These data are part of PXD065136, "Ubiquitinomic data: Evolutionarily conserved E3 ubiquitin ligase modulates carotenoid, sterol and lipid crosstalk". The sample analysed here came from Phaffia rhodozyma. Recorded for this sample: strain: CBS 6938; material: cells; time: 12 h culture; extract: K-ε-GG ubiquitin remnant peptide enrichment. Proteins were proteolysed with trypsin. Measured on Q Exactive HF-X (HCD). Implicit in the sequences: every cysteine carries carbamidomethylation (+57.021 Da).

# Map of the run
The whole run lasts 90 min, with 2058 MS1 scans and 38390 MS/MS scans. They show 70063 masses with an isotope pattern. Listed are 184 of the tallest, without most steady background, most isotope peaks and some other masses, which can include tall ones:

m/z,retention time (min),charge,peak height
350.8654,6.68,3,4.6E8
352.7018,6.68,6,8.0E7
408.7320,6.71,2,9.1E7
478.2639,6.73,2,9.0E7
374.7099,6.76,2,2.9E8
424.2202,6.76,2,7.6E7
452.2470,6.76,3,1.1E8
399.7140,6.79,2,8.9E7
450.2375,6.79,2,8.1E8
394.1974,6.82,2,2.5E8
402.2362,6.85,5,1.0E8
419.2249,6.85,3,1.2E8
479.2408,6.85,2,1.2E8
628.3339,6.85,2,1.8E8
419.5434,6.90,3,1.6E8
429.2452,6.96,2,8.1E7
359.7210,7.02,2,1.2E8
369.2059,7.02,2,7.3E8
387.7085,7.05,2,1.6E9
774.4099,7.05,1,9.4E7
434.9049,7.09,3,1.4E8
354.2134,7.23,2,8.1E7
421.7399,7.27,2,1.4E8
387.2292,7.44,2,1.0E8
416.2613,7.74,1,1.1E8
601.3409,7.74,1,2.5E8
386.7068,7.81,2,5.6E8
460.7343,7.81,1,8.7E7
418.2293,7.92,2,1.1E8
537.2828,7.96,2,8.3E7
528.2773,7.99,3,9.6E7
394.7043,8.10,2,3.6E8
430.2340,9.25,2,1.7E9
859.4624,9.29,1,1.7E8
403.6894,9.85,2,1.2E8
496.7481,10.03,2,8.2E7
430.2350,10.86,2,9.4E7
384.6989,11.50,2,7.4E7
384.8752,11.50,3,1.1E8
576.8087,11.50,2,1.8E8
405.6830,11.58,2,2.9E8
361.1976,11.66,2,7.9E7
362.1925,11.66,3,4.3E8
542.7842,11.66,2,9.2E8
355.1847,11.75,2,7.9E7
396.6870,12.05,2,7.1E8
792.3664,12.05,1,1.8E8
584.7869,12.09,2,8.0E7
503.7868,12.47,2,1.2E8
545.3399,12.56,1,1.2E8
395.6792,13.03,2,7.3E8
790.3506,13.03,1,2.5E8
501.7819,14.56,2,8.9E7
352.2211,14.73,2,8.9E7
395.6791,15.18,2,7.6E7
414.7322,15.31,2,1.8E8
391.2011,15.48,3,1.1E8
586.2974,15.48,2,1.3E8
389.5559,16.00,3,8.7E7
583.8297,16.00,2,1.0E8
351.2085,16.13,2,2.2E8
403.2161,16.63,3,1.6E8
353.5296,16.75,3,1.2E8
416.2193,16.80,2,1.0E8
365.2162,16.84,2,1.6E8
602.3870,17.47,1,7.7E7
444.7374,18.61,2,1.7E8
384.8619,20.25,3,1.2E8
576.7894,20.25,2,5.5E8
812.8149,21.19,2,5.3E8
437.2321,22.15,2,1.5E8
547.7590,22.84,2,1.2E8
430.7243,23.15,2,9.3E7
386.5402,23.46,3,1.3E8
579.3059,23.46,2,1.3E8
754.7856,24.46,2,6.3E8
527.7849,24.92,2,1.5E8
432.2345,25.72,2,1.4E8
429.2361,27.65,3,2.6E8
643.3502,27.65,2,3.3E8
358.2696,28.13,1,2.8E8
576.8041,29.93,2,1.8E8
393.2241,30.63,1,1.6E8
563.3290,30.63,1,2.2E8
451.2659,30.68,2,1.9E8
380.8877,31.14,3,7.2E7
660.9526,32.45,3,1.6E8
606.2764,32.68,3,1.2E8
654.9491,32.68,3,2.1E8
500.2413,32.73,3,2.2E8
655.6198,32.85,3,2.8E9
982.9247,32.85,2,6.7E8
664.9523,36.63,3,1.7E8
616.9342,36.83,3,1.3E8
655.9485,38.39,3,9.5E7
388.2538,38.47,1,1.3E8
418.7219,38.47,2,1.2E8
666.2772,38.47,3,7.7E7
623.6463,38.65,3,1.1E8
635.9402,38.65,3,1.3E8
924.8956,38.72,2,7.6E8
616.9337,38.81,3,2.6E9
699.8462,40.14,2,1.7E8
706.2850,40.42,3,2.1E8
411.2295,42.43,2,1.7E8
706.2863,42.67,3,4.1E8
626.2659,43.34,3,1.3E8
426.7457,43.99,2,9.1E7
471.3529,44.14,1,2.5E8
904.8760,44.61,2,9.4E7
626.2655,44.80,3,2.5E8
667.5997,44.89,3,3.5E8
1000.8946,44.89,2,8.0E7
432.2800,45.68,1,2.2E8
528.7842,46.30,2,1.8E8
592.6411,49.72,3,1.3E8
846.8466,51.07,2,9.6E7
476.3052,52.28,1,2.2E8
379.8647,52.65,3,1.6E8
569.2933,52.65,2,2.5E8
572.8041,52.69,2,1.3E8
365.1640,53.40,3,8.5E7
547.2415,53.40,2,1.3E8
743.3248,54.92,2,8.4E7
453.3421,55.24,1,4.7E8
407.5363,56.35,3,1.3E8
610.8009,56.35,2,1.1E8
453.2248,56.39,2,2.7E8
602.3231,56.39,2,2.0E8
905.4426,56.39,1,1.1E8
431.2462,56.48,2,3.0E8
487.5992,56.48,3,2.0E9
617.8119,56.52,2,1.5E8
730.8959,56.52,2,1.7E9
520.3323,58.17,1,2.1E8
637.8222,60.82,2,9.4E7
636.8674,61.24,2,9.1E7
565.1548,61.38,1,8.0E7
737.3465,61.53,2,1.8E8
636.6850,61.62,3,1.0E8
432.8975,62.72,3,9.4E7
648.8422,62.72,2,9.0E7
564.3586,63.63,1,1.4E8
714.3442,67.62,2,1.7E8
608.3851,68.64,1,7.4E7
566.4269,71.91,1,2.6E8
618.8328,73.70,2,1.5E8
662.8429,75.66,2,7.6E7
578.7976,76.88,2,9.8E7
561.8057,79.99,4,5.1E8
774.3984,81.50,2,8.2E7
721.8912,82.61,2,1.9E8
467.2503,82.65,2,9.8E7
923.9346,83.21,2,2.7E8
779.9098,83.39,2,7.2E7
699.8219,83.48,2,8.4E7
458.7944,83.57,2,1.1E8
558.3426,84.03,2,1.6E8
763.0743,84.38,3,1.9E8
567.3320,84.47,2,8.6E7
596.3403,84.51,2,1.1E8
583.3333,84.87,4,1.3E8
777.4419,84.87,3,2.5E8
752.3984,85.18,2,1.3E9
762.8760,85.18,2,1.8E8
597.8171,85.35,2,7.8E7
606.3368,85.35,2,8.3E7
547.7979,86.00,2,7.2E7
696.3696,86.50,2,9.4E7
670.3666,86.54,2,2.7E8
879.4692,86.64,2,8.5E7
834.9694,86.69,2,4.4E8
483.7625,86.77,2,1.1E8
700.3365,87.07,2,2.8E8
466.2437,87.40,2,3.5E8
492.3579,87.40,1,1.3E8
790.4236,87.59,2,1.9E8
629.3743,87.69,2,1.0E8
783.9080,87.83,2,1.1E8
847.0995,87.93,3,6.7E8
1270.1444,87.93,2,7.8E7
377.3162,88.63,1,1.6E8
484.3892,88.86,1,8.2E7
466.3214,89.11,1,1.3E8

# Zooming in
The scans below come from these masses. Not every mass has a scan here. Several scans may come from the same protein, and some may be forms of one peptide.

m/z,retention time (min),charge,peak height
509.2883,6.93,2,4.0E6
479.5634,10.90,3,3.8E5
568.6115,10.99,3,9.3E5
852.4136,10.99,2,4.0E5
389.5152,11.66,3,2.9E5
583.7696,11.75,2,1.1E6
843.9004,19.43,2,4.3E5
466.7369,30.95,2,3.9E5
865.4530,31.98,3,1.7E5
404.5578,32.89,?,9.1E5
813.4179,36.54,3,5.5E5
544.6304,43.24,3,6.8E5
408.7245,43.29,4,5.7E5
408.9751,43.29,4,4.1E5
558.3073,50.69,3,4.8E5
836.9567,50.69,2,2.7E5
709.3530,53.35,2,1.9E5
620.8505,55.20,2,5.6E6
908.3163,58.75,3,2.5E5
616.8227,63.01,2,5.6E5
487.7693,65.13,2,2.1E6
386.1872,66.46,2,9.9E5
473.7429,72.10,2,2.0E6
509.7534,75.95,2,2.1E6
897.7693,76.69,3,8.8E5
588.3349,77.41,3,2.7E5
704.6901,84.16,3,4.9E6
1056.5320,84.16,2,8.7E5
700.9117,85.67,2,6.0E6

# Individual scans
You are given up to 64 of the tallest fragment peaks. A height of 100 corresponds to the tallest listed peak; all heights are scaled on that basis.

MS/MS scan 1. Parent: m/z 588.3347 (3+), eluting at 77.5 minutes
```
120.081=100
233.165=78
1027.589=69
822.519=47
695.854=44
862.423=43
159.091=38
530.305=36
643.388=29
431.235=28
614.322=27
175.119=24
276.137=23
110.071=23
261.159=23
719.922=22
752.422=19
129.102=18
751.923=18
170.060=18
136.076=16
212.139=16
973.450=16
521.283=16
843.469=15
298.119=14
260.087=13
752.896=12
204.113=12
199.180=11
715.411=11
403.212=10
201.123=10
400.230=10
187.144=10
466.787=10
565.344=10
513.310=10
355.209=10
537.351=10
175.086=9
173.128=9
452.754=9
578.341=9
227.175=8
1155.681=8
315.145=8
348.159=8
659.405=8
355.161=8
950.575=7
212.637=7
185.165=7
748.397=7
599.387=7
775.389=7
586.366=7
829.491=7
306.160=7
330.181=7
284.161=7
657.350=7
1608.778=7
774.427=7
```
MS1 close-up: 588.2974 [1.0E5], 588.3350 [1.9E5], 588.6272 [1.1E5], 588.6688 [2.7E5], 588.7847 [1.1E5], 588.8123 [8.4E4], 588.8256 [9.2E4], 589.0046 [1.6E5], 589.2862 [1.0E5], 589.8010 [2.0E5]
Plausible peptides:
1. FLSLM(ox)KPTSVIVNAAR: 99%
Labelled peaks: [(120.081, "imm. F"), (175.119, "y1"), (233.165, "a2"), (261.159, "b2"), (330.181, "b3-18"), (348.159, "internal SLM(ox)"), (431.235, "y4"), (530.305, "y5"), (578.341, "y11^2+"), (643.388, "y6"), (719.922, "y14-64^2+"), (751.923, "y14^2+"), (752.422, "y14^2+ iso1"), (829.491, "y8"), (1027.589, "y10"), (1155.681, "y11")]

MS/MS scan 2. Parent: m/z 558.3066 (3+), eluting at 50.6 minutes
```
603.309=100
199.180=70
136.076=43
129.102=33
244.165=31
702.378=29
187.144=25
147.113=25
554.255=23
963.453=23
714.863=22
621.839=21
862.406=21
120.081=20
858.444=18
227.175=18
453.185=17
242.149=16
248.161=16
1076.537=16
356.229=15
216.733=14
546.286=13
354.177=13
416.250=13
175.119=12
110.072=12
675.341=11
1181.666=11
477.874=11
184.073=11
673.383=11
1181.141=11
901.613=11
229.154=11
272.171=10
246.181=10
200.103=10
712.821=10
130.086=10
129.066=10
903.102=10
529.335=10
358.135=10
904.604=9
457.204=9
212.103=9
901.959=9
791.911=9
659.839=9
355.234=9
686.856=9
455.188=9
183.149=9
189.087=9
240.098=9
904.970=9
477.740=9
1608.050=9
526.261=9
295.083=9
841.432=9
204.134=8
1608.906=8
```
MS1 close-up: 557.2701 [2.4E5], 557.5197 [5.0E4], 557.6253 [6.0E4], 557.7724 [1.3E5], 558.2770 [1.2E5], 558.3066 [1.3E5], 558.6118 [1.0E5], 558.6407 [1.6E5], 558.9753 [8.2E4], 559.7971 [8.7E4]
Plausible peptides:
1. ILQK(gg)LTCVGGDQVK: 99%
Labelled peaks: [(129.102, "y1-18"), (130.086, "y1-17"), (147.113, "y1"), (199.180, "a2"), (227.175, "b2"), (229.154, "y2-17"), (246.181, "y2"), (355.234, "b3"), (356.229, "y3-18"), (358.135, "internal GGDQ"), (546.286, "y5"), (603.309, "y6"), (659.839, "y11^2+"), (702.378, "y7"), (714.863, "y12-18^2+"), (862.406, "y8"), (963.453, "y9"), (1076.537, "y10")]

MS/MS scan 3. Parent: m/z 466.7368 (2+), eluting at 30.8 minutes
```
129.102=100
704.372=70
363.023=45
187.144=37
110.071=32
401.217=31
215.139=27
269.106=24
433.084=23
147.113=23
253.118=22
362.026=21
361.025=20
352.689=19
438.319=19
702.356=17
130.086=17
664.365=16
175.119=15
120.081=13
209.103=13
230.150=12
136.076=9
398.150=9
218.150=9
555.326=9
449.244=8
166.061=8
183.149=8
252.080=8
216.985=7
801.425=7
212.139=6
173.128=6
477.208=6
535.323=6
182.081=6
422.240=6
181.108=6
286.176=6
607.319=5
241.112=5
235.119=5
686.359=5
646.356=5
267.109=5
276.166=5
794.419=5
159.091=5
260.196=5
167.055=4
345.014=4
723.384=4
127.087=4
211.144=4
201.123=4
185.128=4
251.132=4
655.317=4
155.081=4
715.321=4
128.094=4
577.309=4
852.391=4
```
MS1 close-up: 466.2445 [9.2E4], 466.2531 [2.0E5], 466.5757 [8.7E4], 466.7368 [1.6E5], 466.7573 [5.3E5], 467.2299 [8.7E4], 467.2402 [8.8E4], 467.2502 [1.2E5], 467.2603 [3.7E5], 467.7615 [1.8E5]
Plausible peptides:
1. MHEIGFAK: 99%
Labelled peaks: [(110.071, "imm. H"), (120.081, "imm. F"), (129.102, "y1-18"), (130.086, "y1-17"), (147.113, "y1"), (201.123, "y2-17"), (218.150, "y2"), (241.112, "a2"), (269.106, "b2"), (398.150, "b3"), (401.217, "y7^2+"), (422.240, "y4"), (535.323, "y5"), (646.356, "y6-18"), (664.365, "y6"), (715.321, "b6"), (801.425, "y7")]

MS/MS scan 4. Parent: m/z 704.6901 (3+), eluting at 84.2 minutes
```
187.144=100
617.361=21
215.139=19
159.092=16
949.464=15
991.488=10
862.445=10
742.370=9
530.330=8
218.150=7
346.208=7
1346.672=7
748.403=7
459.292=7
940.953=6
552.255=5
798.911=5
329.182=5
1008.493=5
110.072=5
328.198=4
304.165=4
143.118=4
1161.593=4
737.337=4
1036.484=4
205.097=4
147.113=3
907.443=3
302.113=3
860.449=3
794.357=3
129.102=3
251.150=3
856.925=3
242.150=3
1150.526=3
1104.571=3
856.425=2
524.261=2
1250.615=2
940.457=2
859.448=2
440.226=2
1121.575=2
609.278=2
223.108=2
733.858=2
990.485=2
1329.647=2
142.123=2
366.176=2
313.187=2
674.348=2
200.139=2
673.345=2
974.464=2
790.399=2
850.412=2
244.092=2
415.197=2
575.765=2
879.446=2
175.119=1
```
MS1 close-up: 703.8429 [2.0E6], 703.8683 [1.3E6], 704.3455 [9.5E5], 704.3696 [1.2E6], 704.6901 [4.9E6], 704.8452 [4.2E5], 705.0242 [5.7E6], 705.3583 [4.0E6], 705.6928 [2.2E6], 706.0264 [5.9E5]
Plausible peptides:
1. TLWDIHGQGLENMSALQAK: 99%
Labelled peaks: [(110.072, "imm. H"), (129.102, "y1-18"), (147.113, "y1"), (159.092, "imm. W"), (187.144, "a2"), (200.139, "y2-18"), (215.139, "b2"), (218.150, "y2"), (242.150, "internal LQ"), (244.092, "internal EN"), (251.150, "internal IH"), (302.113, "internal WD"), (313.187, "internal ALQ"), (328.198, "y3-18"), (329.182, "y3-17"), (346.208, "y3"), (366.176, "internal DIH"), (415.197, "internal LWD"), (459.292, "y4"), (530.330, "y5"), (552.255, "internal WDIH"), (617.361, "y6"), (733.858, "y14-17^2+"), (742.370, "y14^2+"), (748.403, "y7"), (790.399, "y15-17^2+"), (798.911, "y15^2+"), (856.425, "y16^2+"), (856.925, "y16^2+ iso1"), (862.445, "y8"), (940.457, "y17-18^2+"), (940.953, "y17-17^2+"), (949.464, "y17^2+"), (974.464, "y9-17"), (990.485, "b9-18"), (991.488, "y9"), (1008.493, "b9"), (1104.571, "y10"), (1121.575, "b10"), (1161.593, "y11"), (1250.615, "b11"), (1329.647, "y13-17"), (1346.672, "y13")]

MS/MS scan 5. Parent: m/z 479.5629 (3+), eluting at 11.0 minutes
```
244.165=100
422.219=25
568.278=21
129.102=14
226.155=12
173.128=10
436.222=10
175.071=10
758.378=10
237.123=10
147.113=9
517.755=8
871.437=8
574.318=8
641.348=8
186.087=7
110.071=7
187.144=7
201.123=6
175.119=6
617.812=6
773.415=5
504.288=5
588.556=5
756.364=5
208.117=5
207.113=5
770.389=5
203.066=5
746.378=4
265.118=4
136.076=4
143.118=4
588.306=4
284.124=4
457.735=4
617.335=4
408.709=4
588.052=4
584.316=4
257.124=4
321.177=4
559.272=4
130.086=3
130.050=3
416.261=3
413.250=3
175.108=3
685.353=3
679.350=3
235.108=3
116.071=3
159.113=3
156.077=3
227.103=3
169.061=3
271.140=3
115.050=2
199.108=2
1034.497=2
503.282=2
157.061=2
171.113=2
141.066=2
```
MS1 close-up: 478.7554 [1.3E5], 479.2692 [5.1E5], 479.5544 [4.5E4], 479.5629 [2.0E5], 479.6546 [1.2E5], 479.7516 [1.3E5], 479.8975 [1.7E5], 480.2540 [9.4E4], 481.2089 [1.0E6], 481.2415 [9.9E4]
Plausible peptides:
1. DSVTYTEHSK(gg)R: 99%
Labelled peaks: [(110.071, "imm. H"), (136.076, "imm. Y"), (175.071, "a2"), (175.119, "y1"), (203.066, "b2"), (284.124, "b3-18"), (321.177, "y4^2+"), (436.222, "y6^2+"), (504.288, "y3"), (517.755, "y7^2+"), (559.272, "y8-18^2+"), (568.278, "y8^2+"), (617.812, "y9^2+"), (641.348, "y4"), (770.389, "y5"), (871.437, "y6"), (1034.497, "y7")]

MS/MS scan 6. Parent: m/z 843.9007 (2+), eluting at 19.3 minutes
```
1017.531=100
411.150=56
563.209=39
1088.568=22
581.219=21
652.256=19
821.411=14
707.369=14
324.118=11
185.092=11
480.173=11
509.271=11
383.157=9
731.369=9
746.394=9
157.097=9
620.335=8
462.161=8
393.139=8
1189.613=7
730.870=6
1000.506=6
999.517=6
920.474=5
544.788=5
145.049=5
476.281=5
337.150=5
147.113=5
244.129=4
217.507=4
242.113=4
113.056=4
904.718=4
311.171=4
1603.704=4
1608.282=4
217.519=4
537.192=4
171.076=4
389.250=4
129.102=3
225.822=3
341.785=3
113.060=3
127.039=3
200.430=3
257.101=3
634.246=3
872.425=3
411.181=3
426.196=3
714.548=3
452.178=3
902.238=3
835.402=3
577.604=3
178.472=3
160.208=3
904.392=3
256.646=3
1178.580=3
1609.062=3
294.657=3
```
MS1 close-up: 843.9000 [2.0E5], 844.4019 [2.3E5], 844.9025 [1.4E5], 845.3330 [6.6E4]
Plausible peptides:
1. (pyro)-QDPSSTAPVNSGSSK(gg)K: 99%
Labelled peaks: [(129.102, "y1-18"), (147.113, "y1"), (157.097, "internal PS-28"), (185.092, "internal PS"), (311.171, "internal PVN"), (324.118, "b3"), (383.157, "a4"), (389.250, "y2"), (393.139, "b4-18"), (411.150, "b4"), (476.281, "y3"), (480.173, "b5-18"), (509.271, "y9^2+"), (544.788, "y10^2+"), (581.219, "b6-18"), (620.335, "y5"), (652.256, "b7-18"), (707.369, "y6"), (730.870, "y14^2+"), (731.369, "y14^2+ iso1"), (821.411, "y7"), (920.474, "y8"), (999.517, "y9-18"), (1000.506, "y9-17"), (1017.531, "y9"), (1088.568, "y10"), (1189.613, "y11")]

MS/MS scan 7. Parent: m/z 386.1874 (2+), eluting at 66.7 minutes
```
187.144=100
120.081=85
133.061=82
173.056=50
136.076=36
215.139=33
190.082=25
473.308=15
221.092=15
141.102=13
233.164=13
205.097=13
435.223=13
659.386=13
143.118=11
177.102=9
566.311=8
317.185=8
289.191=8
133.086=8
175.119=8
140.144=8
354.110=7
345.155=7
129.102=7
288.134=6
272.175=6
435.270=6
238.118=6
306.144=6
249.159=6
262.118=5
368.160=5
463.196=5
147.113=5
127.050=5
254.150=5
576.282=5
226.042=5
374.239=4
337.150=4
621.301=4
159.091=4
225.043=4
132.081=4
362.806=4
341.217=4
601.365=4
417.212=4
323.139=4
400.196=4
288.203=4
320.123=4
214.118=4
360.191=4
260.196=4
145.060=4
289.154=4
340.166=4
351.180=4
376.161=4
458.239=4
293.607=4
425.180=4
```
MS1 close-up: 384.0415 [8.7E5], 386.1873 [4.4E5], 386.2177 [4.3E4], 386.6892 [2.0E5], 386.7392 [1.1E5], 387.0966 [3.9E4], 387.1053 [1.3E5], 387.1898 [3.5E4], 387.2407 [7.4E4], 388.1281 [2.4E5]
Plausible peptides: unidentified

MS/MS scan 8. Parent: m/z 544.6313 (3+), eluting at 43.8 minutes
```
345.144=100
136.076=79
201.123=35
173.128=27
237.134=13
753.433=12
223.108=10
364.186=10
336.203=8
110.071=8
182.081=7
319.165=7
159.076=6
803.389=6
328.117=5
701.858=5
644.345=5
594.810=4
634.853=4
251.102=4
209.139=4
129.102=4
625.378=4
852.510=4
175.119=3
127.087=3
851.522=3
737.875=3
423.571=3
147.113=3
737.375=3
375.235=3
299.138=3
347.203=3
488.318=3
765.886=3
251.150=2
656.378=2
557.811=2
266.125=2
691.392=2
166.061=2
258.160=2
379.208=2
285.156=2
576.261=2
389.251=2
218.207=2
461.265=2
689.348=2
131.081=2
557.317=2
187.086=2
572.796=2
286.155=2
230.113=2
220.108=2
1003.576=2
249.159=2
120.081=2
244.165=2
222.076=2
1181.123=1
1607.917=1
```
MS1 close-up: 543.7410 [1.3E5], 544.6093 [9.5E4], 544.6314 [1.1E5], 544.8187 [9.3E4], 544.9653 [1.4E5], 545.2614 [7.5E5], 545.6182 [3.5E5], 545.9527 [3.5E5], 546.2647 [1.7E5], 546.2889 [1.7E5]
Plausible peptides:
1. SYLHQLHQHILSR: 99%
Labelled peaks: [(110.071, "imm. H"), (136.076, "imm. Y"), (175.119, "y1"), (223.108, "a2"), (251.102, "b2"), (364.186, "b3"), (375.235, "y3"), (379.208, "internal LHQ"), (423.571, "y10^3+"), (461.265, "y11^3+"), (488.318, "y4"), (557.317, "y9-18^2+"), (557.811, "y9-17^2+"), (625.378, "y5"), (634.853, "y10^2+"), (691.392, "y11^2+"), (753.433, "y6"), (1003.576, "y8")]

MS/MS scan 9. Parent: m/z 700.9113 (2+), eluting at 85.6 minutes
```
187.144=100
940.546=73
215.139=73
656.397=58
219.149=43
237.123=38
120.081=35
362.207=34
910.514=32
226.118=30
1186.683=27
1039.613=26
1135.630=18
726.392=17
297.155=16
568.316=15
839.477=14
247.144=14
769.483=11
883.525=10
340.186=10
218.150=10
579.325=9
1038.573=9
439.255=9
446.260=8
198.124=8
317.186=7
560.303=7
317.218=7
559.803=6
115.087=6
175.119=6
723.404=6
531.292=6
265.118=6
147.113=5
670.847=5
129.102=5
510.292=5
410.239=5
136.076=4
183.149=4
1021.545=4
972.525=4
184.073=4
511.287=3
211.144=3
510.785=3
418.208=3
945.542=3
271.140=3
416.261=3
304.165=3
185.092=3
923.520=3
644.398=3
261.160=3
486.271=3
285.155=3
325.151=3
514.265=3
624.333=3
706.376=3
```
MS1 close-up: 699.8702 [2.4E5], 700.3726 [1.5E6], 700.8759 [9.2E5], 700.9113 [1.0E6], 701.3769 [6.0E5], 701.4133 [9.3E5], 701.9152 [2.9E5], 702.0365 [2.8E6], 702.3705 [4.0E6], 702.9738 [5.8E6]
Plausible peptides:
1. TIFVGNLPIEVAK: 99%
Labelled peaks: [(120.081, "imm. F"), (129.102, "y1-18"), (147.113, "y1"), (183.149, "internal LP-28"), (187.144, "a2"), (211.144, "internal LP"), (215.139, "b2"), (218.150, "y2"), (219.149, "internal FV-28"), (247.144, "internal FV"), (261.160, "internal IF"), (271.140, "internal VGN"), (285.155, "internal GNL"), (304.165, "internal FVG"), (317.218, "y3"), (340.186, "internal PIE"), (362.207, "b3"), (418.208, "internal FVGN"), (439.255, "internal PIEV"), (446.260, "y4"), (510.292, "internal PIEVA"), (656.397, "y6"), (769.483, "y7"), (883.525, "y8"), (923.520, "y9-17"), (940.546, "y9"), (1039.613, "y10"), (1186.683, "y11")]
Another precursor seems to contribute: TYPQALFYQLR, 2+, precursor 700.37. Ions: y1 175.119, b2 265.118, y3 416.261, y4 579.325, y5 726.392, y6 839.477, y7 910.514, y8 1038.573, y9 1135.630

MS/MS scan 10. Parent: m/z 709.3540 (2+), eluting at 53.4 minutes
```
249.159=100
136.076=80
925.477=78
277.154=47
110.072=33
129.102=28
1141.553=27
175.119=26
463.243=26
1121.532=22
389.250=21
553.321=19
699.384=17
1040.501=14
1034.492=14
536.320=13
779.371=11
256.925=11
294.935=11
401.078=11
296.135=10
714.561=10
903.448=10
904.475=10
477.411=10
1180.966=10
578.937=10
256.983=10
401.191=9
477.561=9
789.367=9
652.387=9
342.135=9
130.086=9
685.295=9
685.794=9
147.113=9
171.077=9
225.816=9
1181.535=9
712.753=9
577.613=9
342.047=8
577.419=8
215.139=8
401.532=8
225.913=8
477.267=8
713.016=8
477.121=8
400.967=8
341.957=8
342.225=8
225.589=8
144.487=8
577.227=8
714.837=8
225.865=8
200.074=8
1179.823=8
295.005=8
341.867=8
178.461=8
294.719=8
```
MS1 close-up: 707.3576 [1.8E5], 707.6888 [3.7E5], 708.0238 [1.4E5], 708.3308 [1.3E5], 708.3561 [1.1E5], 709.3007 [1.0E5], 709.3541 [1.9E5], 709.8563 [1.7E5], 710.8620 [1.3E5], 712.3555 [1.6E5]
Plausible peptides:
1. YLTDPEYFK(gg)K: 99%
Labelled peaks: [(129.102, "y1-18"), (130.086, "y1-17"), (136.076, "imm. Y"), (147.113, "y1"), (215.139, "internal LT"), (249.159, "a2"), (277.154, "b2"), (389.250, "y2"), (463.243, "y6^2+"), (536.320, "y3"), (699.384, "y4"), (779.371, "internal PEYFK(gg)"), (925.477, "y6"), (1040.501, "y7"), (1141.553, "y8")]

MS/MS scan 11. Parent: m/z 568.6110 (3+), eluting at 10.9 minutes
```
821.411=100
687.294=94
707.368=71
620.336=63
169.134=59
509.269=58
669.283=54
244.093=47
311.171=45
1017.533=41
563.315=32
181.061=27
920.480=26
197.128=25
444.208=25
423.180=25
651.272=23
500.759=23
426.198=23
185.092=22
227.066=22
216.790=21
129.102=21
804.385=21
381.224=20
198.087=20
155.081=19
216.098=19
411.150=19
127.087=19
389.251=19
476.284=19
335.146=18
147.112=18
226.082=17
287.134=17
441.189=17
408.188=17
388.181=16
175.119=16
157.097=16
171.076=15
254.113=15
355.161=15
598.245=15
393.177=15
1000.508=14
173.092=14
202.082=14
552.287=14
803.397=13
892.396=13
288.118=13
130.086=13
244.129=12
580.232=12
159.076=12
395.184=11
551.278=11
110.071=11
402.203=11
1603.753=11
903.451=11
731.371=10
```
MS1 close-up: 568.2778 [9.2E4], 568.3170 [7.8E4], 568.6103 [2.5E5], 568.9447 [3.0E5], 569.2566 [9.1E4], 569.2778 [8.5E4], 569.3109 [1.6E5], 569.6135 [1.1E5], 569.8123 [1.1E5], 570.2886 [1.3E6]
Relative to scan 6, the neutral mass is about 17.02 Da heavier. Shared peaks include that scan's y2, y3, y5, y6, y7, y8, y9 and y9^2+.
Plausible peptides:
1. QDPSSTAPVNSGSSK(gg)K: 99%
Labelled peaks: [(129.102, "y1-18"), (130.086, "y1-17"), (147.112, "y1"), (155.081, "internal TA-18"), (157.097, "internal PS-28"), (169.134, "internal PV-28"), (173.092, "internal TA"), (185.092, "internal PS"), (197.128, "internal PV"), (202.082, "internal NS"), (216.098, "a2"), (226.082, "b2-18"), (227.066, "b2-17"), (244.093, "b2"), (311.171, "internal PVN"), (389.251, "y2"), (402.203, "y7-18^2+"), (411.150, "b4-17"), (444.208, "internal PSSTA"), (476.284, "y3"), (500.759, "y9-17^2+"), (509.269, "y9^2+"), (563.315, "y4"), (598.245, "b6-18"), (620.336, "y5"), (669.283, "b7-18"), (687.294, "b7"), (707.368, "y6"), (803.397, "y7-18"), (804.385, "y7-17"), (821.411, "y7"), (903.451, "y8-17"), (920.480, "y8"), (1000.508, "y9-17"), (1017.533, "y9")]

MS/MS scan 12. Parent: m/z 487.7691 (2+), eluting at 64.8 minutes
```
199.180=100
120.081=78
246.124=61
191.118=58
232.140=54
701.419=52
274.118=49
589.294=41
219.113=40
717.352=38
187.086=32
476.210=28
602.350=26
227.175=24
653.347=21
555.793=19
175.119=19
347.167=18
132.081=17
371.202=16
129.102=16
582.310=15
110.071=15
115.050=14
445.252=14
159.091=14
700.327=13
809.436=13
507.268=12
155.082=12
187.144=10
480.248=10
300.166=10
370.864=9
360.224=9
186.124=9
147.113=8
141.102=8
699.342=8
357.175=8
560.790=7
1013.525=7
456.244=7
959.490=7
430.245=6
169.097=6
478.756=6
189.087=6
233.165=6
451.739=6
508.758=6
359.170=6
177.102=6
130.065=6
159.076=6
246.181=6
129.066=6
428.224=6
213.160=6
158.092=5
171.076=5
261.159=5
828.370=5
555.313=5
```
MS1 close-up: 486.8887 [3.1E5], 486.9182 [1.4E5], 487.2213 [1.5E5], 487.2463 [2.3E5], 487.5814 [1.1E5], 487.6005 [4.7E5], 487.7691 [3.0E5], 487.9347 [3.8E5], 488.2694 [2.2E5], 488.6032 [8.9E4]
Plausible peptides:
1. SWVLENVK: 98%
Labelled peaks: [(129.102, "y1-18"), (147.113, "y1"), (159.091, "imm. W"), (246.124, "a2"), (246.181, "y2"), (274.118, "b2"), (360.224, "y3"), (602.350, "y5"), (701.419, "y6")]

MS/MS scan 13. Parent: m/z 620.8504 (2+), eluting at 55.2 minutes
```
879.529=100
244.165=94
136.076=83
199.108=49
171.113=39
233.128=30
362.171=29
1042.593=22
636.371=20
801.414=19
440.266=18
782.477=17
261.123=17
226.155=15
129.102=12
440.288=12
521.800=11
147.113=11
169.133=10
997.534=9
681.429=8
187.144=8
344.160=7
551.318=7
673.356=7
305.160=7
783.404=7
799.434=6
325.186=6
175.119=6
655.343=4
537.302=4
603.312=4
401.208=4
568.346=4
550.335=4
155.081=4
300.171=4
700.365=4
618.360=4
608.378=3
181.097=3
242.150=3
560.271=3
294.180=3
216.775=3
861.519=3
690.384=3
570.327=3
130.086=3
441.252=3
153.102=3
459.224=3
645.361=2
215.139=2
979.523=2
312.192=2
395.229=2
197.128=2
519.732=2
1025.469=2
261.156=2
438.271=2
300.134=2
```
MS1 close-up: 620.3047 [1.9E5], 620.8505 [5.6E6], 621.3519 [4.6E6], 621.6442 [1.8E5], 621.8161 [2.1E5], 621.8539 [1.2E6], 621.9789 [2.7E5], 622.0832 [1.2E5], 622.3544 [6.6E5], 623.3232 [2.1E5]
Plausible peptides:
1. TPYPTIQPVPK: 99%
Labelled peaks: [(129.102, "y1-18"), (130.086, "y1-17"), (136.076, "imm. Y"), (147.113, "y1"), (169.133, "internal PV-28"), (171.113, "a2"), (181.097, "b2-18"), (187.144, "internal TI-28"), (197.128, "internal PV"), (199.108, "b2"), (215.139, "internal TI"), (226.155, "y2-18"), (233.128, "internal PY-28"), (242.150, "internal IQ"), (244.165, "y2"), (261.123, "internal PY"), (294.180, "internal PVP"), (312.192, "internal PTI"), (325.186, "internal QPV"), (344.160, "b3-18"), (362.171, "b3"), (438.271, "internal IQPV"), (440.266, "y8^2+"), (440.288, "y4"), (459.224, "b4"), (521.800, "y9^2+"), (537.302, "internal PTIQP"), (551.318, "y5-17"), (560.271, "b5"), (568.346, "y5"), (570.327, "y10^2+"), (636.371, "internal PTIQPV"), (645.361, "a6"), (655.343, "b6-18"), (673.356, "b6"), (681.429, "y6"), (700.365, "internal PYPTIQ"), (782.477, "y7"), (783.404, "b7-18"), (801.414, "b7"), (861.519, "y8-18"), (879.529, "y8"), (979.523, "b9-18"), (997.534, "b9"), (1042.593, "y9")]

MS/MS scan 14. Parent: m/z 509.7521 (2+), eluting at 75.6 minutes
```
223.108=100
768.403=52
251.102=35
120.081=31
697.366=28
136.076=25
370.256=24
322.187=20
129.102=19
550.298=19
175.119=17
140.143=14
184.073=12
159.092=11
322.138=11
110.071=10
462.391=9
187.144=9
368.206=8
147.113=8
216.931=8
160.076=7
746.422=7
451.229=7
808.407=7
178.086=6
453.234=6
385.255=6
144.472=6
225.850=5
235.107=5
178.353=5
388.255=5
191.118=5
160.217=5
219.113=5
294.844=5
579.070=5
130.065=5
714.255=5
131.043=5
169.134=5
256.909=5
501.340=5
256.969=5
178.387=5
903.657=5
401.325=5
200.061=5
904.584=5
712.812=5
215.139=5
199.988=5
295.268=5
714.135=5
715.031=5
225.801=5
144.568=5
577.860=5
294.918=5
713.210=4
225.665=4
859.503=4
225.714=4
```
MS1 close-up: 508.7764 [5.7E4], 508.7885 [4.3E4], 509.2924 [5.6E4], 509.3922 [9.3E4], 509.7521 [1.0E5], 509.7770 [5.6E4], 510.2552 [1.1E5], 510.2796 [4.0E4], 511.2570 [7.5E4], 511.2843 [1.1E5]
Plausible peptides:
1. SYAFVEFR: 99%
Labelled peaks: [(120.081, "imm. F"), (136.076, "imm. Y"), (175.119, "y1"), (191.118, "internal AF-28"), (219.113, "internal AF"), (223.108, "a2"), (235.107, "internal YA"), (251.102, "b2"), (322.138, "b3"), (322.187, "y2"), (451.229, "y3"), (550.298, "y4"), (697.366, "y5"), (768.403, "y6")]

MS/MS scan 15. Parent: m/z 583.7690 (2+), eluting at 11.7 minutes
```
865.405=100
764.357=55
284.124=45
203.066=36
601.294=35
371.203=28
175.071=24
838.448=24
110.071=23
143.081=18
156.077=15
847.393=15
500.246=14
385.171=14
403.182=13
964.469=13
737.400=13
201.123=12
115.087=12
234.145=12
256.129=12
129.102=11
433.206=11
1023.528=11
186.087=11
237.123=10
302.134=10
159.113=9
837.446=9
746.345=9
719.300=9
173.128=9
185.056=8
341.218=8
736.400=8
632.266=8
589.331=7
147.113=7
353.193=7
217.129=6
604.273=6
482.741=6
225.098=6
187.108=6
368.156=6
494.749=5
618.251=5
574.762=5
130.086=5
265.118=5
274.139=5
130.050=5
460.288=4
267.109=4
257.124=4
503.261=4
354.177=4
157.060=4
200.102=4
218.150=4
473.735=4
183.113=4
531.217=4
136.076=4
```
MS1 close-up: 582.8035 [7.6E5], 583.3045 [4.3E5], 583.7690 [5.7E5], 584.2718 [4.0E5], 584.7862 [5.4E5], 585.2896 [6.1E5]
Against scan 5, this peptide measures about 270.14 Da lighter. The peaks in common include that scan's b2. Shifted by that mass: that scan's y3 to 234.145 (y2 here), y4 to 371.203 (y3 here), y5 to 500.246 (y4 here), y6 to 601.294 (y5 here), y7 to 764.357 (y6 here).
Plausible peptides:
1. DSVTYTEHSK: 99%
Labelled peaks: [(110.071, "imm. H"), (129.102, "y1-18"), (130.086, "y1-17"), (136.076, "imm. Y"), (147.113, "y1"), (159.113, "internal SV-28"), (173.128, "internal VT-28"), (175.071, "a2"), (183.113, "internal VT-18"), (185.056, "b2-18"), (187.108, "internal SV"), (201.123, "internal VT"), (203.066, "b2"), (225.098, "internal HS"), (234.145, "y2"), (237.123, "internal TY-28"), (265.118, "internal TY"), (267.109, "internal EH"), (274.139, "a3"), (284.124, "b3-18"), (302.134, "b3"), (353.193, "y3-18"), (354.177, "y3-17"), (368.156, "internal TEH"), (371.203, "y3"), (385.171, "b4-18"), (403.182, "b4"), (433.206, "y7^2+"), (473.735, "y8-18^2+"), (482.741, "y8^2+"), (500.246, "y4"), (531.217, "internal YTEH"), (574.762, "precursor-18^2+"), (601.294, "y5"), (746.345, "y6-18"), (764.357, "y6"), (847.393, "y7-18"), (865.405, "y7"), (964.469, "y8")]

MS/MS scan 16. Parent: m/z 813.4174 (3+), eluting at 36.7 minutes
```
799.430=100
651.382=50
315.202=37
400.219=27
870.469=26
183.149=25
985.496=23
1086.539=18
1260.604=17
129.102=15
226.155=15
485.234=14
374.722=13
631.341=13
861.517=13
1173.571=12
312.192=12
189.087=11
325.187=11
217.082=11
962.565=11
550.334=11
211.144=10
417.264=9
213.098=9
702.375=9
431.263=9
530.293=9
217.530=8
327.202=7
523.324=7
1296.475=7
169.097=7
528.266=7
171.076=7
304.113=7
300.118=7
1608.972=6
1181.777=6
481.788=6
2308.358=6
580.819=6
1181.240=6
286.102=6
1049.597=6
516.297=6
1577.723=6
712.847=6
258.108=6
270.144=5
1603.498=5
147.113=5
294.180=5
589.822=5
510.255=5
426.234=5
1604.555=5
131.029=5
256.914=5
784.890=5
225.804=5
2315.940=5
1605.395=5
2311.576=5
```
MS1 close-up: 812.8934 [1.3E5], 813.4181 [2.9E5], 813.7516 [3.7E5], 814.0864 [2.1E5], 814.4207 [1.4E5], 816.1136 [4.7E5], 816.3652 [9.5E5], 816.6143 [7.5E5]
Plausible peptides:
1. TPKPVQPITSESSTDAPATSQPAK: 99%
Labelled peaks: [(129.102, "y1-18"), (147.113, "y1"), (169.097, "internal AP"), (171.076, "internal TS-18"), (183.149, "internal PI-28"), (189.087, "internal TS"), (211.144, "internal PI"), (217.082, "internal SE"), (226.155, "internal PK"), (270.144, "internal PAT"), (286.102, "internal SES-18"), (294.180, "internal PIT-18"), (304.113, "internal SES"), (312.192, "internal PIT"), (315.202, "y3"), (325.187, "internal PVQ"), (327.202, "b3"), (374.722, "b7^2+"), (400.219, "y8^2+"), (426.234, "y4-17"), (431.263, "b8^2+"), (481.788, "b9^2+"), (485.234, "internal PATSQ"), (516.297, "b10-18^2+"), (523.324, "b5"), (528.266, "internal PITSE"), (530.293, "y5"), (550.334, "internal PKPVQ"), (580.819, "b11-18^2+"), (589.822, "b11^2+"), (631.341, "y6"), (651.382, "b6"), (702.375, "y7"), (784.890, "b15^2+"), (799.430, "y8"), (861.517, "b8"), (870.469, "y9"), (962.565, "b9"), (985.496, "y10"), (1049.597, "b10"), (1086.539, "y11"), (1173.571, "y12"), (1260.604, "y13"), (1577.723, "y16")]

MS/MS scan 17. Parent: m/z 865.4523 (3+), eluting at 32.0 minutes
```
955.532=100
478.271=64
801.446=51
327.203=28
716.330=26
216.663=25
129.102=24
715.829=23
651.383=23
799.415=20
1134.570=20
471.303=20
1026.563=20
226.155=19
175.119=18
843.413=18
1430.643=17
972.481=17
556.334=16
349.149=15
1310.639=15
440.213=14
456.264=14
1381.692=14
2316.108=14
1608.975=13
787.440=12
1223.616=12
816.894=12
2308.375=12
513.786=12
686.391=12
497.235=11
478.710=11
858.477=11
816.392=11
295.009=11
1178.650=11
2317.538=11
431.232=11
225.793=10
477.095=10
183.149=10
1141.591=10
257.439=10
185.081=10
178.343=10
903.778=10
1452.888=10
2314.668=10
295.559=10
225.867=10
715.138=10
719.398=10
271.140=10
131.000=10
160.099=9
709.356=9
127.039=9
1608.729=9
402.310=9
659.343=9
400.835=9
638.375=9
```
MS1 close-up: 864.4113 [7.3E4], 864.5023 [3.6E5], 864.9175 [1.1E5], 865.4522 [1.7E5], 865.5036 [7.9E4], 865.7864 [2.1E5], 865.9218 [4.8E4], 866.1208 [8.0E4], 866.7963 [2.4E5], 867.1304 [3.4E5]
Relative to scan 16, the neutral mass is about 156.10 Da heavier. The peaks in common include that scan's b3 and b6. Shifted by that mass: that scan's y3 to 471.303 (y4 here), y5 to 686.391 (y6 here), y6 to 787.440 (y7 here), y7 to 858.477 (y8 here), y8 to 955.532 (y9 here).
Plausible peptides:
1. TPKPVQPITSESSTDAPATSQPAKR: 99%
Labelled peaks: [(175.119, "y1"), (327.203, "b3"), (471.303, "y4"), (478.271, "y9^2+"), (513.786, "y10^2+"), (651.383, "b6"), (686.391, "y6"), (787.440, "y7"), (799.415, "y23^3+"), (816.894, "y16^2+"), (858.477, "y8"), (955.532, "y9"), (972.481, "y19^2+"), (1026.563, "y10"), (1134.570, "y22^2+"), (1141.591, "y11"), (1178.650, "b11")]

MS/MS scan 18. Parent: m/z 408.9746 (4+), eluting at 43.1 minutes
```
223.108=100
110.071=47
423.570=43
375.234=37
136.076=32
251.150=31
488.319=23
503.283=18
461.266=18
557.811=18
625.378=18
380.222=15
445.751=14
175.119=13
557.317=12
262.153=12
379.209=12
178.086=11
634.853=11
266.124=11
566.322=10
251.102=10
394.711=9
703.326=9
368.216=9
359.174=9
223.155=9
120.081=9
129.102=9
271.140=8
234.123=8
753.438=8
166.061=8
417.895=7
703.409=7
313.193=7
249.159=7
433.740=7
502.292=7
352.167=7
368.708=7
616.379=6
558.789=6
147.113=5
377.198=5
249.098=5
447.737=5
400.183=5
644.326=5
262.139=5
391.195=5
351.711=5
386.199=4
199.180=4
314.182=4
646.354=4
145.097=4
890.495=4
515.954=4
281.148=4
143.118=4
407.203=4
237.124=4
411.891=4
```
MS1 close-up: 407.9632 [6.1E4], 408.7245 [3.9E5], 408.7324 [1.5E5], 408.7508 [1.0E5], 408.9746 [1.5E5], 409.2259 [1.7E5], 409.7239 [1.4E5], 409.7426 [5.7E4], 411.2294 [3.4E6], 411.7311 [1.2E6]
Plausible peptides:
1. SYLHQLHQHILSR via the M+1 peak: 99%
Labelled peaks: [(110.071, "imm. H"), (136.076, "imm. Y"), (175.119, "y1"), (223.108, "a2"), (223.155, "internal LH-28"), (251.102, "b2"), (251.150, "internal LH"), (262.153, "y2"), (266.124, "internal HQ"), (313.193, "y5^2+"), (368.216, "y6-18^2+"), (368.708, "y6-17^2+"), (375.234, "y3"), (379.209, "internal LHQ"), (423.570, "y10^3+"), (445.751, "y7^2+"), (461.266, "y11^3+"), (488.319, "y4"), (502.292, "y8^2+"), (557.317, "y9-18^2+"), (557.811, "y9-17^2+"), (566.322, "y9^2+"), (625.378, "y5"), (634.853, "y10^2+"), (753.438, "y6"), (890.495, "y7")]

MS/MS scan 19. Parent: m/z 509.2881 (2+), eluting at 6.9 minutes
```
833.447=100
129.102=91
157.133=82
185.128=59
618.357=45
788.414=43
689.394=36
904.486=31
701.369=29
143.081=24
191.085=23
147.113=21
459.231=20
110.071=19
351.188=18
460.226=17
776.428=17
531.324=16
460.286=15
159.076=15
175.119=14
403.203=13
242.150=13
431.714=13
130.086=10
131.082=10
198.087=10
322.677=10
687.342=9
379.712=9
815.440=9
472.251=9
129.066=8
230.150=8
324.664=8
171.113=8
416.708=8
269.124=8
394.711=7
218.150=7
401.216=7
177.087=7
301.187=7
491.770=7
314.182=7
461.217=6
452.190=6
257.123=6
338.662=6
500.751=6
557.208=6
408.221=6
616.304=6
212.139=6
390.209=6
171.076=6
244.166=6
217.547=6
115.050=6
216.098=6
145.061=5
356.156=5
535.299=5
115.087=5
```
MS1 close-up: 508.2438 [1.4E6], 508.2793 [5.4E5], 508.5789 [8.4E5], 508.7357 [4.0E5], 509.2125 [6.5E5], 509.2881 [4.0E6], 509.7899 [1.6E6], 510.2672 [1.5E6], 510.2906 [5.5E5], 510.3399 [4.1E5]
Plausible peptides:
1. LAGSASAK(gg)AK: 99%
Labelled peaks: [(129.066, "internal AG"), (129.102, "y1-18"), (130.086, "y1-17"), (131.082, "internal SA-28"), (145.061, "internal GS"), (147.113, "y1"), (157.133, "a2"), (159.076, "internal SA"), (185.128, "b2"), (198.087, "internal AGS-18"), (216.098, "internal AGS"), (218.150, "y2"), (242.150, "b3"), (314.182, "internal AK(gg)"), (379.712, "y7-18^2+"), (401.216, "internal SAK(gg)"), (408.221, "y8-18^2+"), (460.286, "y3"), (472.251, "internal ASAK(gg)"), (531.324, "y4"), (618.357, "y5"), (689.394, "y6"), (776.428, "y7"), (815.440, "y8-18"), (833.447, "y8"), (904.486, "y9")]

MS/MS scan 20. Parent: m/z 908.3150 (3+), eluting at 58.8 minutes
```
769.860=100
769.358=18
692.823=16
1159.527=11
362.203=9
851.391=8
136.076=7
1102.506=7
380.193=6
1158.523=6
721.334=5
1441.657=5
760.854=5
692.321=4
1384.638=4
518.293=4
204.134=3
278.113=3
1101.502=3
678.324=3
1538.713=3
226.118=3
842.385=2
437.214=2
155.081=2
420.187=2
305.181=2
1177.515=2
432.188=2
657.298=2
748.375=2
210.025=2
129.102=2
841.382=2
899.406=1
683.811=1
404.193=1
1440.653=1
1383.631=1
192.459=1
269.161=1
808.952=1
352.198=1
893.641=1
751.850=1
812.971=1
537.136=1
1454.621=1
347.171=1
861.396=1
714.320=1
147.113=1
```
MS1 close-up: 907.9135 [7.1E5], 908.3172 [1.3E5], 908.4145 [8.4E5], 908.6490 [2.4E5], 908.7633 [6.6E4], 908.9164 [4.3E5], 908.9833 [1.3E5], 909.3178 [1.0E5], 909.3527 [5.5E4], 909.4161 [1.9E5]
Plausible peptides: not identified
Some peaks fit a peptide that may have been co-isolated: GGYPGPQGPYYCGVGTGK, 2+, precursor 907.91. Ions: y1 147.113, y2 204.134, b3 278.113, y3 305.181, y4 362.203, b5 432.188, y6 518.293, b7 657.298, y7 678.324, b8 714.320, y8 841.382, y10 1101.502, y11 1158.523, y13 1383.631, y14 1440.653

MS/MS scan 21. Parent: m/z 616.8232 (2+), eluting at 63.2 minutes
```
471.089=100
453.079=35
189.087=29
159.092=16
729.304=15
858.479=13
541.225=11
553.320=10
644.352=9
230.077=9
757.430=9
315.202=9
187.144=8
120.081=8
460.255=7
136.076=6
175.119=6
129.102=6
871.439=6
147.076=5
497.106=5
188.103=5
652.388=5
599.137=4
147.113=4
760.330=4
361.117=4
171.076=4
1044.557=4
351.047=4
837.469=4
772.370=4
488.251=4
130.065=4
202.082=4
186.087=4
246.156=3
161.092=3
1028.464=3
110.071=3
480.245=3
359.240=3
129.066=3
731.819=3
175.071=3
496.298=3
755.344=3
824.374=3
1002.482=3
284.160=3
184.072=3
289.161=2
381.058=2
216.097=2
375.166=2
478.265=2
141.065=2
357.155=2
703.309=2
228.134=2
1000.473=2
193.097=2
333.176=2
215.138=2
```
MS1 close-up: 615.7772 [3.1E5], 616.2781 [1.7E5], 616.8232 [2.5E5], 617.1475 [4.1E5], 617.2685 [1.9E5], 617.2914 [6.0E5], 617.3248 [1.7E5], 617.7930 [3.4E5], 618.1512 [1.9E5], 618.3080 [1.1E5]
Plausible peptides:
1. TSWTLNQINR: 99%
Labelled peaks: [(159.092, "imm. W"), (161.092, "a2"), (171.076, "b2-18"), (175.119, "y1"), (189.087, "b2"), (289.161, "y2"), (357.155, "b3-18"), (375.166, "b3"), (488.251, "internal SWTL"), (644.352, "y5"), (757.430, "y6"), (858.479, "y7"), (1044.557, "y8")]

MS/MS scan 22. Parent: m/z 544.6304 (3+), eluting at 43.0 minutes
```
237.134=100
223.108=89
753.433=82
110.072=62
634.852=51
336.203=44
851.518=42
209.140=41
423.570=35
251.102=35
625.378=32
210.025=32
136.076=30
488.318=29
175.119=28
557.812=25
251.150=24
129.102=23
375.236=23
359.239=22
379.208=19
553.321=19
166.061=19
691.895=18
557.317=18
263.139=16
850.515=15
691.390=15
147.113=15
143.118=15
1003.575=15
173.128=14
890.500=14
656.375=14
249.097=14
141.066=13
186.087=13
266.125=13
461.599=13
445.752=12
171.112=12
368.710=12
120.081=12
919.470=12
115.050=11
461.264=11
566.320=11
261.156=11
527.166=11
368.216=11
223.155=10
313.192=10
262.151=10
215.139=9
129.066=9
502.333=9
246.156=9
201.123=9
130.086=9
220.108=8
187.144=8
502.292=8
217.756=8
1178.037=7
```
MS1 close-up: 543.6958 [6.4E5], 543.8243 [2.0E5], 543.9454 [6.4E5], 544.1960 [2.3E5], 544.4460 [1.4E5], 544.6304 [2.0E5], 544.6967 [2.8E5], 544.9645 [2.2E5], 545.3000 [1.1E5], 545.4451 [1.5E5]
Same precursor as scan 8. The peaks in common include scan 8's y4, y5, y6, y8, y10^2+, y10^3+, y11^2+ and y11^3+.
Plausible peptides:
1. SYLHQLHQHILSR: 99%
Labelled peaks: [(110.072, "imm. H"), (136.076, "imm. Y"), (173.128, "internal LS-28"), (175.119, "y1"), (201.123, "internal LS"), (223.108, "a2"), (223.155, "internal LH-28"), (251.102, "b2"), (251.150, "internal LH"), (262.151, "y2"), (266.125, "internal HQ"), (313.192, "y5^2+"), (368.216, "y6-18^2+"), (368.710, "y6-17^2+"), (375.236, "y3"), (379.208, "internal LHQ"), (423.570, "y10^3+"), (445.752, "y7^2+"), (461.264, "y11^3+"), (461.599, "y11^3+ iso1"), (488.318, "y4"), (502.292, "y8^2+"), (557.317, "y9-18^2+"), (557.812, "y9-17^2+"), (566.320, "y9^2+"), (625.378, "y5"), (634.852, "y10^2+"), (691.390, "y11^2+"), (691.895, "y11^2+ iso1"), (753.433, "y6"), (890.500, "y7"), (1003.575, "y8")]

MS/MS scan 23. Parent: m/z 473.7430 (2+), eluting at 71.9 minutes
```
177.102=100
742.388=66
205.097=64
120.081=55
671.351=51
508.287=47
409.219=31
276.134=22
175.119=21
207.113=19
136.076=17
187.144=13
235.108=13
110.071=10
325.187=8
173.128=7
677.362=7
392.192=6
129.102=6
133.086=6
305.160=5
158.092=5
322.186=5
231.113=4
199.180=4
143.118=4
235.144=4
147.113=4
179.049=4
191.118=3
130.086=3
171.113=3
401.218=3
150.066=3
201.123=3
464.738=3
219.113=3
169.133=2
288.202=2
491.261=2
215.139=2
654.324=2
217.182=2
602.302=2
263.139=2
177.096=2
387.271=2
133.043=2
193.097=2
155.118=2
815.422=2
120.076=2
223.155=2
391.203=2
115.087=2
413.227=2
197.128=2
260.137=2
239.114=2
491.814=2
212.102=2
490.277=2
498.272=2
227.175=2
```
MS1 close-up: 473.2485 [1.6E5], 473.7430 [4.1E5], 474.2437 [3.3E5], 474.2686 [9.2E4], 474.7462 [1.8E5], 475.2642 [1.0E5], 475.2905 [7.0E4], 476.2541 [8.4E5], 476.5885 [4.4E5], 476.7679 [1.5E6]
Plausible peptides:
1. GFAYVSFR: 99%
Labelled peaks: [(120.081, "imm. F"), (136.076, "imm. Y"), (158.092, "y1-17"), (175.119, "y1"), (177.102, "a2"), (191.118, "internal FA-28"), (205.097, "b2"), (207.113, "internal AY-28"), (219.113, "internal FA"), (235.108, "internal AY"), (235.144, "internal YV-28"), (263.139, "internal YV"), (276.134, "b3"), (305.160, "y2-17"), (322.186, "y2"), (392.192, "y3-17"), (409.219, "y3"), (464.738, "precursor-18^2+"), (490.277, "y4-18"), (491.261, "y4-17"), (508.287, "y4"), (654.324, "y5-17"), (671.351, "y5"), (742.388, "y6")]

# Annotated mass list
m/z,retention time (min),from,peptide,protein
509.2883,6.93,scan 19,LAGSASAK(gg)AK,Defective in cullin neddylation protein (A0A0F7SYQ2)
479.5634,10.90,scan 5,DSVTYTEHSK(gg)R,Histone H4 (A0A0F7SLM7)
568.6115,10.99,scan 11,QDPSSTAPVNSGSSK(gg)K,Nucleolar protein 12 (A0A0F7SWC4)
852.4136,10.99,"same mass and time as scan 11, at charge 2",QDPSSTAPVNSGSSK(gg)K,Nucleolar protein 12 (A0A0F7SWC4)
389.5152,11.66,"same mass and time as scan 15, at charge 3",DSVTYTEHSK,Histone H4 (A0A0F7SLM7)
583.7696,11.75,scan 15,DSVTYTEHSK,Histone H4 (A0A0F7SLM7)
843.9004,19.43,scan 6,(pyro)-QDPSSTAPVNSGSSK(gg)K,Nucleolar protein 12 (A0A0F7SWC4)
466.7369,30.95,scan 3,MHEIGFAK,"Splicing factor U2AF, large subunit (RRM superfamily) (A0A0F7SQM8)"
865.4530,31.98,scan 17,TPKPVQPITSESSTDAPATSQPAKR,Nucleolar protein 12 (A0A0F7SWC4)
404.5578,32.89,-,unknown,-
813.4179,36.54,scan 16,TPKPVQPITSESSTDAPATSQPAK,Nucleolar protein 12 (A0A0F7SWC4)
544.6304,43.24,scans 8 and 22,SYLHQLHQHILSR,Nucleolar protein 12 (A0A0F7SWC4)
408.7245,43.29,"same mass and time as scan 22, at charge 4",SYLHQLHQHILSR,Nucleolar protein 12 (A0A0F7SWC4)
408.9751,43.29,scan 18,SYLHQLHQHILSR via the M+1 peak,Nucleolar protein 12 (A0A0F7SWC4)
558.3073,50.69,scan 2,ILQK(gg)LTCVGGDQVK,Cyclin PHO80-like (A0A0F7SUB1)
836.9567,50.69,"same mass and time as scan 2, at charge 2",ILQK(gg)LTCVGGDQVK,Cyclin PHO80-like (A0A0F7SUB1)
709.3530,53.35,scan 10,YLTDPEYFK(gg)K,Defective in cullin neddylation protein (A0A0F7SYQ2)
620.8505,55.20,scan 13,TPYPTIQPVPK,Nucleolar protein 12 (A0A0F7SWC4)
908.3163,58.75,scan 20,unknown,-
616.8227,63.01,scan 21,TSWTLNQINR,Cyclin PHO80-like (A0A0F7SUB1)
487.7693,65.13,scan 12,SWVLENVK,Glyoxylate/hydroxypyruvate reductase (D-isomer-specific 2-hydroxy acid dehydrogenase superfamily) (A0A0F7SEH8)
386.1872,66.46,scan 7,unknown,-
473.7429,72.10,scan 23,GFAYVSFR,Nucleolar protein 12 (A0A0F7SWC4)
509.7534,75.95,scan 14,SYAFVEFR,"Splicing factor U2AF, large subunit (RRM superfamily) (A0A0F7SQM8)"
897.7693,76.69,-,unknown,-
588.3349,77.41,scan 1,FLSLM(ox)KPTSVIVNAAR,Glyoxylate/hydroxypyruvate reductase (D-isomer-specific 2-hydroxy acid dehydrogenase superfamily) (A0A0F7SEH8)
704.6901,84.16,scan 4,TLWDIHGQGLENMSALQAK,"Splicing factor U2AF, large subunit (RRM superfamily) (A0A0F7SQM8)"
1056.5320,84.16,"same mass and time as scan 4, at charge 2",TLWDIHGQGLENMSALQAK,"Splicing factor U2AF, large subunit (RRM superfamily) (A0A0F7SQM8)"
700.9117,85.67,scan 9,TIFVGNLPIEVAK,Nucleolar protein 12 (A0A0F7SWC4)

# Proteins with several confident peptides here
- Scans 1 and 12: 2 peptides of Glyoxylate/hydroxypyruvate reductase (D-isomer-specific 2-hydroxy acid dehydrogenase superfamily) (A0A0F7SEH8, Phaffia rhodozyma). These scans cover residues 39-46 and 237-252 of its 335 residues.
- Scans 2 and 21: 2 peptides of Cyclin PHO80-like (A0A0F7SUB1, Phaffia rhodozyma). These scans cover residues 91-104 and 192-201 of its 233 residues.
- Scans 3, 4 and 14: 3 peptides of Splicing factor U2AF, large subunit (RRM superfamily) (A0A0F7SQM8, Phaffia rhodozyma). These scans cover residues 125-143, 290-297 and 314-321 of its 645 residues.
- Scans 5 and 15: 2 peptides of Histone H4 (A0A0F7SLM7, Phaffia rhodozyma). These scans cover residues 69-79 of its 103 residues.
- Scans 6, 8, 9, 11, 13, 16, 17, 18, 22 and 23: 7 peptides of Nucleolar protein 12 (A0A0F7SWC4, Phaffia rhodozyma). These scans cover residues 71-95, 98-113, 222-234, 237-249, 483-490 and 551-561 of its 654 residues.
- Scans 10 and 19: 2 peptides of Defective in cullin neddylation protein (A0A0F7SYQ2, Phaffia rhodozyma). These scans cover residues 64-73 and 164-173 of its 296 residues.